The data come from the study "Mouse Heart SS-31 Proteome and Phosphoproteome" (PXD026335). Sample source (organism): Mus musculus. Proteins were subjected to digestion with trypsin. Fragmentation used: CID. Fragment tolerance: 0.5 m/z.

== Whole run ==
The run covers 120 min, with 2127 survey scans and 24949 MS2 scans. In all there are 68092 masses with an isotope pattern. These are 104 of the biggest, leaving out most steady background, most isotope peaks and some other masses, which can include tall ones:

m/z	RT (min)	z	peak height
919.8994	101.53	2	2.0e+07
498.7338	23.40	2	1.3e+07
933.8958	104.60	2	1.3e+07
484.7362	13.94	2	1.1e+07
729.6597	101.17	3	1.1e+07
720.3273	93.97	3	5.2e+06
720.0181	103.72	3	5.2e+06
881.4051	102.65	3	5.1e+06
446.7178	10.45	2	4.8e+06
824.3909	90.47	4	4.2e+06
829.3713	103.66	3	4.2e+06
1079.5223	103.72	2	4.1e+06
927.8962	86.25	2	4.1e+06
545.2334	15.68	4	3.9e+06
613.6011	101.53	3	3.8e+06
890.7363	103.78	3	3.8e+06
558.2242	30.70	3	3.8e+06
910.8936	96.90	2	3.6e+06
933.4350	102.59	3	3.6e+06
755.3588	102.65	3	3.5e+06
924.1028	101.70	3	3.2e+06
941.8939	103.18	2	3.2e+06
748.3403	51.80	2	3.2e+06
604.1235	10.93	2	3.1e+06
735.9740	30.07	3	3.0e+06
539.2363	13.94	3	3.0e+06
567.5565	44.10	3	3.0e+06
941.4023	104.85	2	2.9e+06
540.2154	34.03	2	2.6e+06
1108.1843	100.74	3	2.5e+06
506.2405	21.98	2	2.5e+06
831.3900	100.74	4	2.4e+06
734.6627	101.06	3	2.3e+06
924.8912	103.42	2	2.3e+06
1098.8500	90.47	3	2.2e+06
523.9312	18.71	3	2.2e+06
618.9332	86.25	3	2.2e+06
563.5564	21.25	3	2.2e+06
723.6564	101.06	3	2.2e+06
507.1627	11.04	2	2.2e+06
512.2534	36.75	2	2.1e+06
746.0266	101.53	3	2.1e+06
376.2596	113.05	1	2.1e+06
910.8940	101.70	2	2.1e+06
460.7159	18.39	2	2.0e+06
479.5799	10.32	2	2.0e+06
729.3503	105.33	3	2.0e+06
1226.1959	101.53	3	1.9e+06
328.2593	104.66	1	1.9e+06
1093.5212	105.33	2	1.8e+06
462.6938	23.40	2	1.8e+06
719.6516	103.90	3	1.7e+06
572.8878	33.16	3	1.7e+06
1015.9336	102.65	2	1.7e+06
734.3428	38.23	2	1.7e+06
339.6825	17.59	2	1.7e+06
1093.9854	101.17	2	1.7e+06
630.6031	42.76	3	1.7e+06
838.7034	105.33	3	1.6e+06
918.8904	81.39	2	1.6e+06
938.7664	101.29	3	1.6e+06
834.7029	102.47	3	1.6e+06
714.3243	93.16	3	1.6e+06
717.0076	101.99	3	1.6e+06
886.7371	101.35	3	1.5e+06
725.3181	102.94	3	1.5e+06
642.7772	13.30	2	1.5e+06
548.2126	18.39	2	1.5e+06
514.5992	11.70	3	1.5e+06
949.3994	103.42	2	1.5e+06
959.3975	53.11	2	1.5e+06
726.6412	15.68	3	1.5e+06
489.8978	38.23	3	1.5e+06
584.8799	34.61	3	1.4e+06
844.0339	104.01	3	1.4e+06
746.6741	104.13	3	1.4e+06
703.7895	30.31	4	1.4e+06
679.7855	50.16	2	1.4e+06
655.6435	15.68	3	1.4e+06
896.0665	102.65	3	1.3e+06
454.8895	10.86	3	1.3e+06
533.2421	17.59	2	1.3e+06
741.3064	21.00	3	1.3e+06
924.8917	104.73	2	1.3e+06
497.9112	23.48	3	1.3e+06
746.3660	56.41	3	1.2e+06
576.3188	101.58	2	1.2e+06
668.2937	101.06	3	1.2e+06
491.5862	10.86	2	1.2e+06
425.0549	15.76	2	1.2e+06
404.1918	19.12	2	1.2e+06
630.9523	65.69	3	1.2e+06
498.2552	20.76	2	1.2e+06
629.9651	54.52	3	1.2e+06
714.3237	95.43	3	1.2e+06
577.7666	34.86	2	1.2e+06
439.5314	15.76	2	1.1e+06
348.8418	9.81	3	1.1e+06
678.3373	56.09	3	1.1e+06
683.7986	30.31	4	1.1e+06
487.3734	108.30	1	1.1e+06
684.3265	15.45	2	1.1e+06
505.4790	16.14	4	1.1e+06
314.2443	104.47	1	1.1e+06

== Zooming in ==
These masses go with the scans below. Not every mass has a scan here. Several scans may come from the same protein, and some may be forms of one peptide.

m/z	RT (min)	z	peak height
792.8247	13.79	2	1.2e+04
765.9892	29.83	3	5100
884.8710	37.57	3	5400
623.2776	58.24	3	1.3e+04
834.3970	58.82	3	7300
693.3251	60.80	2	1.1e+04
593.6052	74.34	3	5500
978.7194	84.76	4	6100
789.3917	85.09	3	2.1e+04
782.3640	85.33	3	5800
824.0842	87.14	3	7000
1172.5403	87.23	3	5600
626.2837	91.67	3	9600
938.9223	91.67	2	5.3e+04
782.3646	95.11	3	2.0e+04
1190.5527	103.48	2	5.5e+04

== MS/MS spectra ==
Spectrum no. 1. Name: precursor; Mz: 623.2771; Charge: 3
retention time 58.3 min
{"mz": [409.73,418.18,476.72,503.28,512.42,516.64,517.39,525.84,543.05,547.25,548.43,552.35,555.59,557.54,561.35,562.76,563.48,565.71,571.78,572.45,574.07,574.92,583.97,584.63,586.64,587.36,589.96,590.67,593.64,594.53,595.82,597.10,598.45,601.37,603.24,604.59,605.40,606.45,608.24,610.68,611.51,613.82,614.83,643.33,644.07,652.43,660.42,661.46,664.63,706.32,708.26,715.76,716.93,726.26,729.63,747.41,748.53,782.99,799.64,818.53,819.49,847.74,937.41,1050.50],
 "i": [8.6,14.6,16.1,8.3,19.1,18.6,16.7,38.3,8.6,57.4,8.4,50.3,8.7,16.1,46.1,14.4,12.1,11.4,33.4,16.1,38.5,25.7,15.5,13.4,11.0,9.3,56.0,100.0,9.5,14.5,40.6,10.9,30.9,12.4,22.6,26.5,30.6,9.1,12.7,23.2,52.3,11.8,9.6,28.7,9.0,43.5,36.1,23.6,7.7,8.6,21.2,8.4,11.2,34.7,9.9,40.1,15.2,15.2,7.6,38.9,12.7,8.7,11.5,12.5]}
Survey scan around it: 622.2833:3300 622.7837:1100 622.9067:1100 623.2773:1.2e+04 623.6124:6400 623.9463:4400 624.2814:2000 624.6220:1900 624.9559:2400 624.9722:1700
Fragment assignments: 418.18 is y3 | 547.25 is y4 | 660.42 is y5 | 747.41 is y6 | 818.53 is y7 | 571.78 is y11++ | 726.26 is b6 | 937.41 is b9 | 1050.50 is b10 | 525.84 is b10++ | 561.35 is b11++ | 643.33 is y5-NH3 | 608.24 is b5-NH3 | 512.42 is b11-H3PO4++ | 595.82 is b12-H2O++ | 652.43 is b13-H2O++ | 708.26 is b6-H2O or y14++ | 782.99 is b15++ or y15-H2O++ | 590.67 is parent-H3PO4+++ | 548.43 is y4 13C | 748.53 is y6 13C | 819.49 is y7 13C
Peptide call: RES(ph)DGTPGGLASLENER
Probability: 50%
Close rivals: RESDGT(ph)PGGLASLENER (prob. 50%)
Source protein: Sorbin and SH3 domain containing 1 (Sorbs1, A0A5F8MPJ2)

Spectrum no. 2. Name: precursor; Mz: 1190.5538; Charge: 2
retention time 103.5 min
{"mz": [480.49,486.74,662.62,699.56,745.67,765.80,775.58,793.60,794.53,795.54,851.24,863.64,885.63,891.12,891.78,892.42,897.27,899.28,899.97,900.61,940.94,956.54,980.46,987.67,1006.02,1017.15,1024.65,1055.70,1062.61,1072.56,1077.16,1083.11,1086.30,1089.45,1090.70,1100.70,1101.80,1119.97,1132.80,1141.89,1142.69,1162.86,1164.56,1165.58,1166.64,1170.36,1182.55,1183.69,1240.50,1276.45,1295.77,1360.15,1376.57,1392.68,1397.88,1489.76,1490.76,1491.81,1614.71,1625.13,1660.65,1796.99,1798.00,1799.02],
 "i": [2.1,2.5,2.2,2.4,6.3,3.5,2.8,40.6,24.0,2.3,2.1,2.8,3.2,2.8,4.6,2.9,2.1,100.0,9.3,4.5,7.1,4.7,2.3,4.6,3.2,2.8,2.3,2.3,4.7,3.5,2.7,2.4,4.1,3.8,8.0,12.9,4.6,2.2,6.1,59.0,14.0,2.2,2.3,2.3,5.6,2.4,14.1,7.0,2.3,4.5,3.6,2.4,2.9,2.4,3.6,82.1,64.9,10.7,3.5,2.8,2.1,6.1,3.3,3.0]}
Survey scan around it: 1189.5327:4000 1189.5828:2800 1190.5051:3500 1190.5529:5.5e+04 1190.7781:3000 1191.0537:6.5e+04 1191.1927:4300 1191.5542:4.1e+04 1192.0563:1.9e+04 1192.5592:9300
Fragment assignments: 956.54 is y8 | 1182.55 is y10 | 1392.68 is y12 | 1489.76 is y13 | 1796.99 is y16 | 899.28 is y16++ | 1090.70 is y19++ | 1164.56 is y10-H2O | 1165.58 is y10-NH3 | 793.60 is b8-H3PO4 | 987.67 is b10-H3PO4 | 1100.70 is b11-H3PO4 | 1397.88 is b14-H3PO4 | 863.64 is a8 | 1141.89 is parent-H3PO4++ | 794.53 is b8-H3PO4 13C | 1101.80 is b11-H3PO4 13C | 1183.69 is y10 13C | 1490.76 is y13 13C | 1798.00 is y16 13C
Peptide call: SLAMT(ph)PPLPPLPEASVYDMDR
Probability: 75%
Close rivals: S(ph)LAMTPPLPPLPEASVYDMDR (prob. 20%)
Source protein: Sorbin and SH3 domain containing 1 (Sorbs1, A0A5F8MPJ2)

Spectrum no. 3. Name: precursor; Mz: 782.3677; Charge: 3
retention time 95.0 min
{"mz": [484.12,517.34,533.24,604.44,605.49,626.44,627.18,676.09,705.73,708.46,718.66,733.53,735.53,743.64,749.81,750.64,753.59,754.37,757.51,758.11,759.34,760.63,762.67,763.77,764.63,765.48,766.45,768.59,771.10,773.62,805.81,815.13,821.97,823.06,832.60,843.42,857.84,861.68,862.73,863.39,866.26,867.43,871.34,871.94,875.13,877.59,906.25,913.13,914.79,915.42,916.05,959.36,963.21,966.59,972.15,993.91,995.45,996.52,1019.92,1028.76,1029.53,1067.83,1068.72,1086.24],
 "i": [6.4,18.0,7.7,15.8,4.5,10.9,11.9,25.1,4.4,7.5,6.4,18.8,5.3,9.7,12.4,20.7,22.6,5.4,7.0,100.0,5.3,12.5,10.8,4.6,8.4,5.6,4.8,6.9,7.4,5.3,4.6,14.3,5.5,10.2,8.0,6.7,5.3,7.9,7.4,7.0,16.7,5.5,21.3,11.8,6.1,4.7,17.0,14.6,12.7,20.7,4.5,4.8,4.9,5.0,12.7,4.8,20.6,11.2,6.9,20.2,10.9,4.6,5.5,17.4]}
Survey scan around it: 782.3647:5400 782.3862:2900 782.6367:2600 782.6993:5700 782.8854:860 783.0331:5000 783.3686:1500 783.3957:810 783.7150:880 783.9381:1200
Fragment assignments: 517.34 is y4 | 604.44 is y5 | 832.60 is y7 | 995.45 is y8 | 966.59 is b10 | 533.24 is b11++ | 676.09 is b14++ | 757.51 is b15++ | 815.13 is b16++ | 871.34 is b17++ | 972.15 is b19++ | 1028.76 is b20++ | 627.18 is b14-H3PO4++ | 708.46 is b15-H3PO4++ | 866.26 is b18-H3PO4++ | 1086.24 is b21++ or y21-H2O++ | 749.81 is parent-H3PO4+++ | 996.52 is y8 13C
Peptide call: RGTGGVDT(ph)AAVADVYDISNIDR
Probability: 60%
Close rivals: RGT(ph)GGVDTAAVADVYDISNIDR (prob. 40%)
Source protein: Creatine kinase S-type, mitochondrial (Ckmt2, Q6P8J7)

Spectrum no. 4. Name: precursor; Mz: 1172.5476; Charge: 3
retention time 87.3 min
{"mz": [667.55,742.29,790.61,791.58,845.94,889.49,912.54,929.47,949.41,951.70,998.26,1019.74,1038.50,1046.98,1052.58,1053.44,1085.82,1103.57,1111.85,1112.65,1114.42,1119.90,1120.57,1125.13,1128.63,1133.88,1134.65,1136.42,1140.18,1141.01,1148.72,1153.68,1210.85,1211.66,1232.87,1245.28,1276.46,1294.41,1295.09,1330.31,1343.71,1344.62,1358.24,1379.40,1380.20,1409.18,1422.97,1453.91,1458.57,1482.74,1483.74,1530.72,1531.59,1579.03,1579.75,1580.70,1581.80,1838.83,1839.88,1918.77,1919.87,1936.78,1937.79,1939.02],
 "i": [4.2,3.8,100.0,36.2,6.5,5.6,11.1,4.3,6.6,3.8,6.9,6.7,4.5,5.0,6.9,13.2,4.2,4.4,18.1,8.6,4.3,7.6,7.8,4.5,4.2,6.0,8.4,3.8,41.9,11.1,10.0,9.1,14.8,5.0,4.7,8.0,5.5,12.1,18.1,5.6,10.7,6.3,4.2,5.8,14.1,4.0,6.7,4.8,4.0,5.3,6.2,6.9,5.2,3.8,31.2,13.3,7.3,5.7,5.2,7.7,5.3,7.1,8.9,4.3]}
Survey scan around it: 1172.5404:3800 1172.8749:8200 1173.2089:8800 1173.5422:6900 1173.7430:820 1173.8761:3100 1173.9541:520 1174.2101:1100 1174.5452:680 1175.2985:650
Fragment assignments: 1052.58 is y9 | 1579.75 is y14 | 790.61 is y14++ | 1111.85 is y20++ | 1210.85 is y22++ | 1343.71 is y24++ | 1379.40 is y25++ | 1422.97 is y26++ | 929.47 is b10 | 1936.78 is b19 | 1148.72 is y10-NH3 | 1245.28 is y23-H3PO4++ | 1295.09 is y24-H3PO4++ | 1330.31 is y25-H3PO4++ | 912.54 is b10-NH3 | 1276.46 is b13-H2O | 1838.83 is b19-H3PO4 | 1918.77 is b19-H2O | 1409.18 is b28-H3PO4++ | 1294.41 is b13 or y23++ | 1140.18 is parent-H3PO4+++ | 1580.70 is y14 13C | 1839.88 is b19-H3PO4 13C | 1919.87 is b19-H2O 13C | 1937.79 is b19 13C
Peptide call: SANSPQSSAVS(ph)PTPDITSEPPGYIYSSNFHAVK
Probability: 85%
Close rivals: another sequence or form (prob. 15%)
Source protein: Sorbin and SH3 domain containing 1 (Sorbs1, A0A5F8MPJ2)

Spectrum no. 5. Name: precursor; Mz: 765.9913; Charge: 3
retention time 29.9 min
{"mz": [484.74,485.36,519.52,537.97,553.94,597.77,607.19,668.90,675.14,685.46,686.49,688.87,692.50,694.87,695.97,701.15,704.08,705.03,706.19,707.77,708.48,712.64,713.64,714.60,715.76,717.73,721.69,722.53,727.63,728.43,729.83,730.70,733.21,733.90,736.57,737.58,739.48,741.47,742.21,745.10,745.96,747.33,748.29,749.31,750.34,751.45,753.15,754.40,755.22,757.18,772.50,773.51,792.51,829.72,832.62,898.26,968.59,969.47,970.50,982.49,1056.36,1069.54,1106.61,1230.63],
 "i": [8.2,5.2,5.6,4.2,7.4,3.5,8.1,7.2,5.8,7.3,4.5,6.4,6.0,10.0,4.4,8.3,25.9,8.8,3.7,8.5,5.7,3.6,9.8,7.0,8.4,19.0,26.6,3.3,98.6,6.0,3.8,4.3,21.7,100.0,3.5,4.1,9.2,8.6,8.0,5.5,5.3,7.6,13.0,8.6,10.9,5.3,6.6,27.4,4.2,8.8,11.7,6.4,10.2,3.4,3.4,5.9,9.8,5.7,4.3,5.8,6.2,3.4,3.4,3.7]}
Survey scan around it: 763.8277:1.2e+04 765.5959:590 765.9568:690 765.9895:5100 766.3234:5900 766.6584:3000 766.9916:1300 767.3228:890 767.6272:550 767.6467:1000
Fragment assignments: 685.46 is y6 | 772.50 is y7 | 968.59 is y9 | 484.74 is y9++ | 704.08 is y13++ | 982.49 is y17++ | 1069.54 is y19++ | 519.52 is y10-H3PO4++ | 694.87 is y13-H2O++ | 792.51 is b8-H3PO4 | 757.18 is b15-H3PO4++ | 773.51 is y7 13C
Peptide call: ASSSYRGT(ph)PSSS(ph)PVSPQESPK
Probability: 45%
Close rivals: ASSSYRGT(ph)PSS(ph)SPVSPQESPK (prob. 10%); ASSSYRGTPS(ph)SS(ph)PVSPQESPK (prob. 5%); ASSSYRGT(ph)PS(ph)SSPVSPQESPK (prob. 5%); another sequence or form (prob. 35%)
Source protein: Sorbin and SH3 domain containing 1 (Sorbs1, A0A5F8MPJ2), if the peptide is right

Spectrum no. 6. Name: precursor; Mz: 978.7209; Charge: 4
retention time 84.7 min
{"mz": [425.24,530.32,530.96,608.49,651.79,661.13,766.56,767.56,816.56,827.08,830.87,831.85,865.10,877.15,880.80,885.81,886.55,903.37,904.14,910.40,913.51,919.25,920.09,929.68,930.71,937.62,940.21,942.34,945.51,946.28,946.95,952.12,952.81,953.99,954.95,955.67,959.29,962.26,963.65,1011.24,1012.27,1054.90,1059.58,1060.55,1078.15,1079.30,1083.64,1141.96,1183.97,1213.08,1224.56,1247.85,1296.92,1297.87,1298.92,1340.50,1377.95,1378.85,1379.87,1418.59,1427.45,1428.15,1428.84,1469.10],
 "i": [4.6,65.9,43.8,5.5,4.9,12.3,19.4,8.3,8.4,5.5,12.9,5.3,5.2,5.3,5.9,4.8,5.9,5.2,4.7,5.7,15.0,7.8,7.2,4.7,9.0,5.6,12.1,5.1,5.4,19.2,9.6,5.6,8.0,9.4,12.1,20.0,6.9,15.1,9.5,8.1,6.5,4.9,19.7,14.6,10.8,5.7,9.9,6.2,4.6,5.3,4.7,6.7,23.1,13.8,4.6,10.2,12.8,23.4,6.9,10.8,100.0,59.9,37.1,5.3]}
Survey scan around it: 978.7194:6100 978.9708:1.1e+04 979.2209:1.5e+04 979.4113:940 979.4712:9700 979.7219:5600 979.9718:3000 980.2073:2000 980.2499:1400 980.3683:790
Fragment assignments: 425.24 is y3 | 766.56 is y6 | 1059.58 is y9 | 530.32 is y9++ | 830.87 is y15++ | 1011.24 is y18++ | 1296.92 is y24++ | 1340.50 is y25++ | 1469.10 is y28++ | 661.13 is b13++ | 1377.95 is b27++ | 1427.45 is b28++ | 945.51 is y8-NH3 | 1247.85 is y24-H3PO4++ | 937.62 is b19-H2O++ | 1078.15 is b22-H3PO4++ | 816.56 is b8 or b24+++ | 962.26 is y18-H3PO4++ or y8 | 1418.59 is b28-H2O++ or b28-NH3++ | 767.56 is y6 13C | 1060.55 is y9 13C
Peptide call: HHSQPASAC(cam)GSLSPASQTSPPS(ph)PPPPLVPPVPEDLHR
Probability: 75%
Close rivals: HHSQPASAC(cam)GSLSPASQTS(ph)PPSPPPPLVPPVPEDLHR (prob. 15%)
Source protein: Sorbin and SH3 domain containing 1 (Sorbs1, A0A5F8MPJ2)

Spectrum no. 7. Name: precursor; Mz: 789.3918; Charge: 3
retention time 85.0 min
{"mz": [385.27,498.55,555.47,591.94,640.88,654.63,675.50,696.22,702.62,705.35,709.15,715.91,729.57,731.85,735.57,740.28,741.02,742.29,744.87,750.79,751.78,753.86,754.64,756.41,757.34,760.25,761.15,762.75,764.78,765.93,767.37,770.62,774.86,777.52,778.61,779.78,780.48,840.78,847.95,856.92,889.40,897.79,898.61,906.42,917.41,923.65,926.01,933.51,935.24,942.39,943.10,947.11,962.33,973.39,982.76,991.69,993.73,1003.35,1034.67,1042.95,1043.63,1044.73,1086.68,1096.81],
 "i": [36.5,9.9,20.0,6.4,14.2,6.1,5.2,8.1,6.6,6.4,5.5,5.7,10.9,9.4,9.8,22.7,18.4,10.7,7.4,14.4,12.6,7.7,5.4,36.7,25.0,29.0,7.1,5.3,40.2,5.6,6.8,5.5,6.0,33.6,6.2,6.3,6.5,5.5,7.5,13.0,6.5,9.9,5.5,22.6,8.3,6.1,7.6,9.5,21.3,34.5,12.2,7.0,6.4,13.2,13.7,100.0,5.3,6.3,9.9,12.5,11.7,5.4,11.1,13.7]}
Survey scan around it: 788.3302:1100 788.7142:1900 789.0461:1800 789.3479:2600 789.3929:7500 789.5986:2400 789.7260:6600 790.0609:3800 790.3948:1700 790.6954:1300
Fragment assignments: 385.27 is y3 | 498.55 is y4 | 555.47 is y5 | 654.63 is y6 | 1086.68 is y10 | 640.88 is b11++ | 856.92 is b15++ | 906.42 is b16++ | 935.24 is b17++ | 991.69 is b18++ | 1096.81 is b20++ | 942.39 is b18-H3PO4++
Peptide call: VVRS(ph)TQDLSDVSTDEVGIPLR
Probability: 45%
Close rivals: VVRSTQDLS(ph)DVSTDEVGIPLR (prob. 25%); VVRST(ph)QDLSDVSTDEVGIPLR (prob. 15%)
Source protein: Sorbin and SH3 domain containing 1 (Sorbs1, A0A5F8MPJ2)

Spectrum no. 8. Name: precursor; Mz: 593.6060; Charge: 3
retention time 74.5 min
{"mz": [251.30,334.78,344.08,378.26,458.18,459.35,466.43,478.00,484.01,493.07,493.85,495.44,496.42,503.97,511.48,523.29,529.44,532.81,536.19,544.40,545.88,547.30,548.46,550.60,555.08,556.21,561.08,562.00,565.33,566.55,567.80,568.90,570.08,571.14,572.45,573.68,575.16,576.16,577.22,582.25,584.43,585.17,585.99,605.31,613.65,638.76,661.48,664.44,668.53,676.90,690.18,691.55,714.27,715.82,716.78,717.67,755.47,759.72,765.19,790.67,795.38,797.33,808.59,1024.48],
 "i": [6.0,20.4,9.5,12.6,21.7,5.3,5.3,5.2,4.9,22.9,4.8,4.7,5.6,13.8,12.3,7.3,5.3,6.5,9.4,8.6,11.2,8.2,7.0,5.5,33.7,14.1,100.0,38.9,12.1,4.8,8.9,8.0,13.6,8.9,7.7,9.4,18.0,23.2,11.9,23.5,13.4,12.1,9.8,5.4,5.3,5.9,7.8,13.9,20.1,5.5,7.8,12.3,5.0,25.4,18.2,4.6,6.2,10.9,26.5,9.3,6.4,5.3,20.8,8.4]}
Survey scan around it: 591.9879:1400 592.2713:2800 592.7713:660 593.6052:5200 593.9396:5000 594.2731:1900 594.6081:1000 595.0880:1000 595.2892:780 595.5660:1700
Fragment assignments: 458.18 is y4 | 668.53 is y6 | 334.78 is y6++ | 755.47 is y7 | 378.26 is y7++ | 493.07 is y9++ | 550.60 is y10++ | 691.55 is y12++ | 765.19 is y13++ | 808.59 is y14++ | 251.30 is b2 | 565.33 is b4 | 795.38 is b6 | 1024.48 is b8 | 661.48 is b11++ | 759.72 is y14-H3PO4++ | 582.25 is b5-H3PO4 | 503.97 is b8-H2O++ | 547.30 is b4-H2O or b9-H2O++ | 561.08 is parent-H3PO4+++ | 459.35 is y4 13C
Peptide call: YSFS(ph)DDTKSPLSVPR
Probability: 80%
Close rivals: YSFSDDT(ph)KSPLSVPR (prob. 15%)
Source protein: Sorbin and SH3 domain containing 1 (Sorbs1, A0A5F8MPJ2)

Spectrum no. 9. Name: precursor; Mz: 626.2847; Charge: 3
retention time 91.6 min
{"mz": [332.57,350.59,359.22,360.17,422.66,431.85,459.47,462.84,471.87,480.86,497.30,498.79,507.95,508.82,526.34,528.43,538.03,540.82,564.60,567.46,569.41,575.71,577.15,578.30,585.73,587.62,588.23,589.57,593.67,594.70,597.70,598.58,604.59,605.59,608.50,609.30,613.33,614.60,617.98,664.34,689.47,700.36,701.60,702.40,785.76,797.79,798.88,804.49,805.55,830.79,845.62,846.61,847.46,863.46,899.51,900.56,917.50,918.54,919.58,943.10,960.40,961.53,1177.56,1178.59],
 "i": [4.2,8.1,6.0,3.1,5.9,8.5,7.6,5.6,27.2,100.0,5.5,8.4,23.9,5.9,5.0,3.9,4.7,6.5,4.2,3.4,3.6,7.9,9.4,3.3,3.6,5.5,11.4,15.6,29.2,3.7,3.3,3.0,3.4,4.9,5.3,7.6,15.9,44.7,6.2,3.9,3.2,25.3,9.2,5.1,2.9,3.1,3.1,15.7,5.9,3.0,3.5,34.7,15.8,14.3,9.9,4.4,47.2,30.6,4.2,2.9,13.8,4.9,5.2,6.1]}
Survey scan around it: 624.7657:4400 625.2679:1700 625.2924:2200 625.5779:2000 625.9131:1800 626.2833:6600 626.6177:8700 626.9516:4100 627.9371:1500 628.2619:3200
Fragment assignments: 359.22 is y3 | 526.34 is y4 | 613.33 is y5 | 700.36 is y6 | 350.59 is y6++ | 863.46 is y7 | 960.40 is y8 | 480.86 is y8++ | 689.47 is b6 | 804.49 is b7 | 917.50 is b8 | 459.47 is b8++ | 507.95 is b9++ | 589.57 is b10++ | 431.85 is y8-H3PO4++ | 471.87 is y8-H2O++ | 899.51 is b8-H2O | 498.79 is b9-H2O++ | 593.67 is parent-H3PO4+++ | 805.55 is b7 13C | 900.56 is b8-H2O 13C | 918.54 is b8 13C | 961.53 is y8 13C
Peptide call: TPVDYIDLPYSSS(ph)PSR
Probability: 90%
Close rivals: TPVDYIDLPYSS(ph)SPSR (prob. 5%)
Source protein: Sorbin and SH3 domain containing 1 (Sorbs1, A0A5F8MPJ2)

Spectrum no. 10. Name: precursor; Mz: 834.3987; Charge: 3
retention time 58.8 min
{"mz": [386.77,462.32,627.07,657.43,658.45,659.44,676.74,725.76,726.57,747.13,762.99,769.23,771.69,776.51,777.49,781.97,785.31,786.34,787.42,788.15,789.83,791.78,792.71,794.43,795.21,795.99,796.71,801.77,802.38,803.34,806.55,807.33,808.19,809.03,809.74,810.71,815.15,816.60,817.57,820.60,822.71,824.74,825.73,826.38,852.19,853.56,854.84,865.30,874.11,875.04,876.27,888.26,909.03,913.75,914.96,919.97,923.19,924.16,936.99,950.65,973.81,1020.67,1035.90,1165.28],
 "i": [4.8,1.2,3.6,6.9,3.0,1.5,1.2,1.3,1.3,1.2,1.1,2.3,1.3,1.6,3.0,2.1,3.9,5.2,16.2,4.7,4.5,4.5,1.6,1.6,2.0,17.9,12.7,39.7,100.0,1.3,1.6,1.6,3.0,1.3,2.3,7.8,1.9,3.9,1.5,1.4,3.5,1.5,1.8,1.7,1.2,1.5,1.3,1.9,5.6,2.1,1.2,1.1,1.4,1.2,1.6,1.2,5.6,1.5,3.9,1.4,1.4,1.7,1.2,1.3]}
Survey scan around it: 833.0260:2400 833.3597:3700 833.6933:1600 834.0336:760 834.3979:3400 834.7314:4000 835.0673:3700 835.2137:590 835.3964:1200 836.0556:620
Fragment assignments: 386.77 is y7++ | 923.19 is y17++ | 781.97 is b15++ | 874.11 is y17-H3PO4++ | 801.77 is parent-H3PO4+++
Peptide call: RAGEQDPVPTPAELTS(ph)PGRASER
Probability: 85%
Close rivals: another sequence or form (prob. 15%)
Source protein: Sorbin and SH3 domain containing 1 (Sorbs1, A0A5F8MPJ2)

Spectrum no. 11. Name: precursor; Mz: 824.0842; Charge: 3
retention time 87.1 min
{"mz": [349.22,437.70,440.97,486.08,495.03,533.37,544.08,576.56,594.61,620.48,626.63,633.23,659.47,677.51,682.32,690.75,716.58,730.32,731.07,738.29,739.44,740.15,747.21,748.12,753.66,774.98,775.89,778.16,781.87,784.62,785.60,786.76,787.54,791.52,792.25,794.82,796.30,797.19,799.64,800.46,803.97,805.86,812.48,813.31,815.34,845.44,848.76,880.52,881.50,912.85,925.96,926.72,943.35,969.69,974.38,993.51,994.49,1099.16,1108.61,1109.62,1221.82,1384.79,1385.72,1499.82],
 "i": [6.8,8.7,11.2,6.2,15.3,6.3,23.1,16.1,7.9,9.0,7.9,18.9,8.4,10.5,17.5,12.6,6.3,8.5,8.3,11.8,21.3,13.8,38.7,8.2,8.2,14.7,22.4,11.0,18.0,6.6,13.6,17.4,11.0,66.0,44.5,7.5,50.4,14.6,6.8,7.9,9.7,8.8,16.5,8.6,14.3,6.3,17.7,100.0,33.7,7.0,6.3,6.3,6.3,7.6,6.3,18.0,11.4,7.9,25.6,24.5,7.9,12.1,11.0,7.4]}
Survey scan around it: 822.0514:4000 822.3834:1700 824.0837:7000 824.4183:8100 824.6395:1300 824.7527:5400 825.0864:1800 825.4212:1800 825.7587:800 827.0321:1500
Fragment assignments: 533.37 is y5 | 620.48 is y6 | 880.52 is y8 | 440.97 is y8++ | 993.51 is y9 | 1108.61 is y10 | 1221.82 is y11 | 1384.79 is y12 | 1499.82 is y13 | 848.76 is y15++ | 594.61 is b5 | 544.08 is b9++ | 682.32 is b11++ | 739.44 is b12++ | 796.30 is b13++ | 925.96 is b15++ | 969.69 is b16++ | 349.22 is b3-H2O | 677.51 is b6-H3PO4 | 437.70 is b8-H3PO4++ | 495.03 is b9-H3PO4++ | 633.23 is b11-H3PO4++ | 690.75 is b12-H3PO4++ | 747.21 is b13-H3PO4++ | 576.56 is b10-H3PO4++ or b5-H2O | 791.52 is parent-H3PO4+++ | 881.50 is y8 13C | 994.49 is y9 13C | 1385.72 is y12 13C
Peptide call: RPLVKT(ph)PVDYIDLPYSSSPSR
Probability: 99%
Source protein: Sorbin and SH3 domain containing 1 (Sorbs1, A0A5F8MPJ2)

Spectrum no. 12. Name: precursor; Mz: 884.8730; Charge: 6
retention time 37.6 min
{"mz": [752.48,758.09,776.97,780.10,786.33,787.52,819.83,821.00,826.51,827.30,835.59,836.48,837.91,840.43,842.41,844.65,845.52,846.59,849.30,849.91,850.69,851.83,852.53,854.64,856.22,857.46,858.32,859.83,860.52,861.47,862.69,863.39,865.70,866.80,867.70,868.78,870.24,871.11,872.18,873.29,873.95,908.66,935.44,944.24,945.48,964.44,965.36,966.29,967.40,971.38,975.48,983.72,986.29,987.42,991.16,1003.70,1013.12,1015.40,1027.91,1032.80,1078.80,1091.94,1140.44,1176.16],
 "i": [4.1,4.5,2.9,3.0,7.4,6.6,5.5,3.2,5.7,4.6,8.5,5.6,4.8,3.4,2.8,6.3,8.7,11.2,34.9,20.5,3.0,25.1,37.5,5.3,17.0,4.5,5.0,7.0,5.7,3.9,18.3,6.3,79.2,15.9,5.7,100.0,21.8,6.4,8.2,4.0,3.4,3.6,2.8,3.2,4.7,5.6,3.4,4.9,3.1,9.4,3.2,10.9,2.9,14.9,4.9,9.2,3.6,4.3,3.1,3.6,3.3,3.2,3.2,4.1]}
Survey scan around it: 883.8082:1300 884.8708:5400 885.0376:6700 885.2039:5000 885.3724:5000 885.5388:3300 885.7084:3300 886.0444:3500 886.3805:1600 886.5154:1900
Fragment assignments: no ion series assigned
Peptide call: unidentified

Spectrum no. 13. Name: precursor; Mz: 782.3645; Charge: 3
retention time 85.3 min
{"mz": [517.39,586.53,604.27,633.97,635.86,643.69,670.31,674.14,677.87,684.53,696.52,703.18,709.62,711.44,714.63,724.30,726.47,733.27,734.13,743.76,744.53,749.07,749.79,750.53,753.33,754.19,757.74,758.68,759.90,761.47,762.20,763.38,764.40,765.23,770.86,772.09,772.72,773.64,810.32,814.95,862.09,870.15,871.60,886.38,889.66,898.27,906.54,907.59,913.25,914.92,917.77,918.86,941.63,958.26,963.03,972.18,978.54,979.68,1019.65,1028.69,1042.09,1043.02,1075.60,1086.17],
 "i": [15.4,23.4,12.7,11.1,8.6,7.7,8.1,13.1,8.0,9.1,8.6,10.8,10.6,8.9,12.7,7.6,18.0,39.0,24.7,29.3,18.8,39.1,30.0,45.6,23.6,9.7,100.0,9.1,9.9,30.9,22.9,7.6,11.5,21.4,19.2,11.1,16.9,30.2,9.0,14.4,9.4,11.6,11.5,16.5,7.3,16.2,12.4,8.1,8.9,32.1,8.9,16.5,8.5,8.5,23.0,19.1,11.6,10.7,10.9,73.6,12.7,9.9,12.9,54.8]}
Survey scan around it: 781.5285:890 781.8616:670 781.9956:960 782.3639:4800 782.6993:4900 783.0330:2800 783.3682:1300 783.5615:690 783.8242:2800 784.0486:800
Fragment assignments: 517.39 is y4 | 604.27 is y5 | 1075.60 is y8 | 886.38 is b10 | 586.53 is b13++ | 635.86 is b14++ | 757.74 is b15++ | 814.95 is b16++ | 871.60 is b17++ | 914.92 is b18++ | 972.18 is b19++ | 1028.69 is b20++ | 1086.17 is b21++
Peptide call: RGTGGVDTAAVADVY(ph)DISNIDR
Probability: 95%
Source protein: Creatine kinase S-type, mitochondrial (Ckmt2, Q6P8J7)

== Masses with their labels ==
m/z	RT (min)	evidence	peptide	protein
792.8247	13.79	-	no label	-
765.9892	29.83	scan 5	ASSSYRGT(ph)PSSS(ph)PVSPQESPK (only a guess)	Sorbs1, if the peptide is right
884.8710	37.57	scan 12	no label	-
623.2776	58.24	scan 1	RES(ph)DGTPGGLASLENER (site uncertain)	Sorbs1
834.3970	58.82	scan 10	RAGEQDPVPTPAELTS(ph)PGRASER	Sorbs1
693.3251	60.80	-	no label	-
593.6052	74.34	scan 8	YSFS(ph)DDTKSPLSVPR (site uncertain)	Sorbs1
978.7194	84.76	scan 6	HHSQPASAC(cam)GSLSPASQTSPPS(ph)PPPPLVPPVPEDLHR (site uncertain)	Sorbs1
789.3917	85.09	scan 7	VVRS(ph)TQDLSDVSTDEVGIPLR (site uncertain)	Sorbs1
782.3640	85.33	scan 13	RGTGGVDTAAVADVY(ph)DISNIDR	Ckmt2
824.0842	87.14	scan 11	RPLVKT(ph)PVDYIDLPYSSSPSR	Sorbs1
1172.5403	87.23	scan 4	SANSPQSSAVS(ph)PTPDITSEPPGYIYSSNFHAVK	Sorbs1
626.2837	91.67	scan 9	TPVDYIDLPYSSS(ph)PSR (site uncertain)	Sorbs1
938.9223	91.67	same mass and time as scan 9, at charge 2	TPVDYIDLPYSSS(ph)PSR (site uncertain)	Sorbs1
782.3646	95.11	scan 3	RGTGGVDT(ph)AAVADVYDISNIDR (site uncertain)	Ckmt2
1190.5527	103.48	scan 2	SLAMT(ph)PPLPPLPEASVYDMDR (site uncertain)	Sorbs1

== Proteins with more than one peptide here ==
- Scans 1, 2, 4, 6, 7, 8, 9, 10 and 11: 9 peptides of Sorbin and SH3 domain containing 1 (Sorbs1, A0A5F8MPJ2). These scans cover residues 182-218, 295-317, 326-346, 424-438, 590-639, 832-852 and 904-924 of its 1189 residues. Scan 5 may belong here too.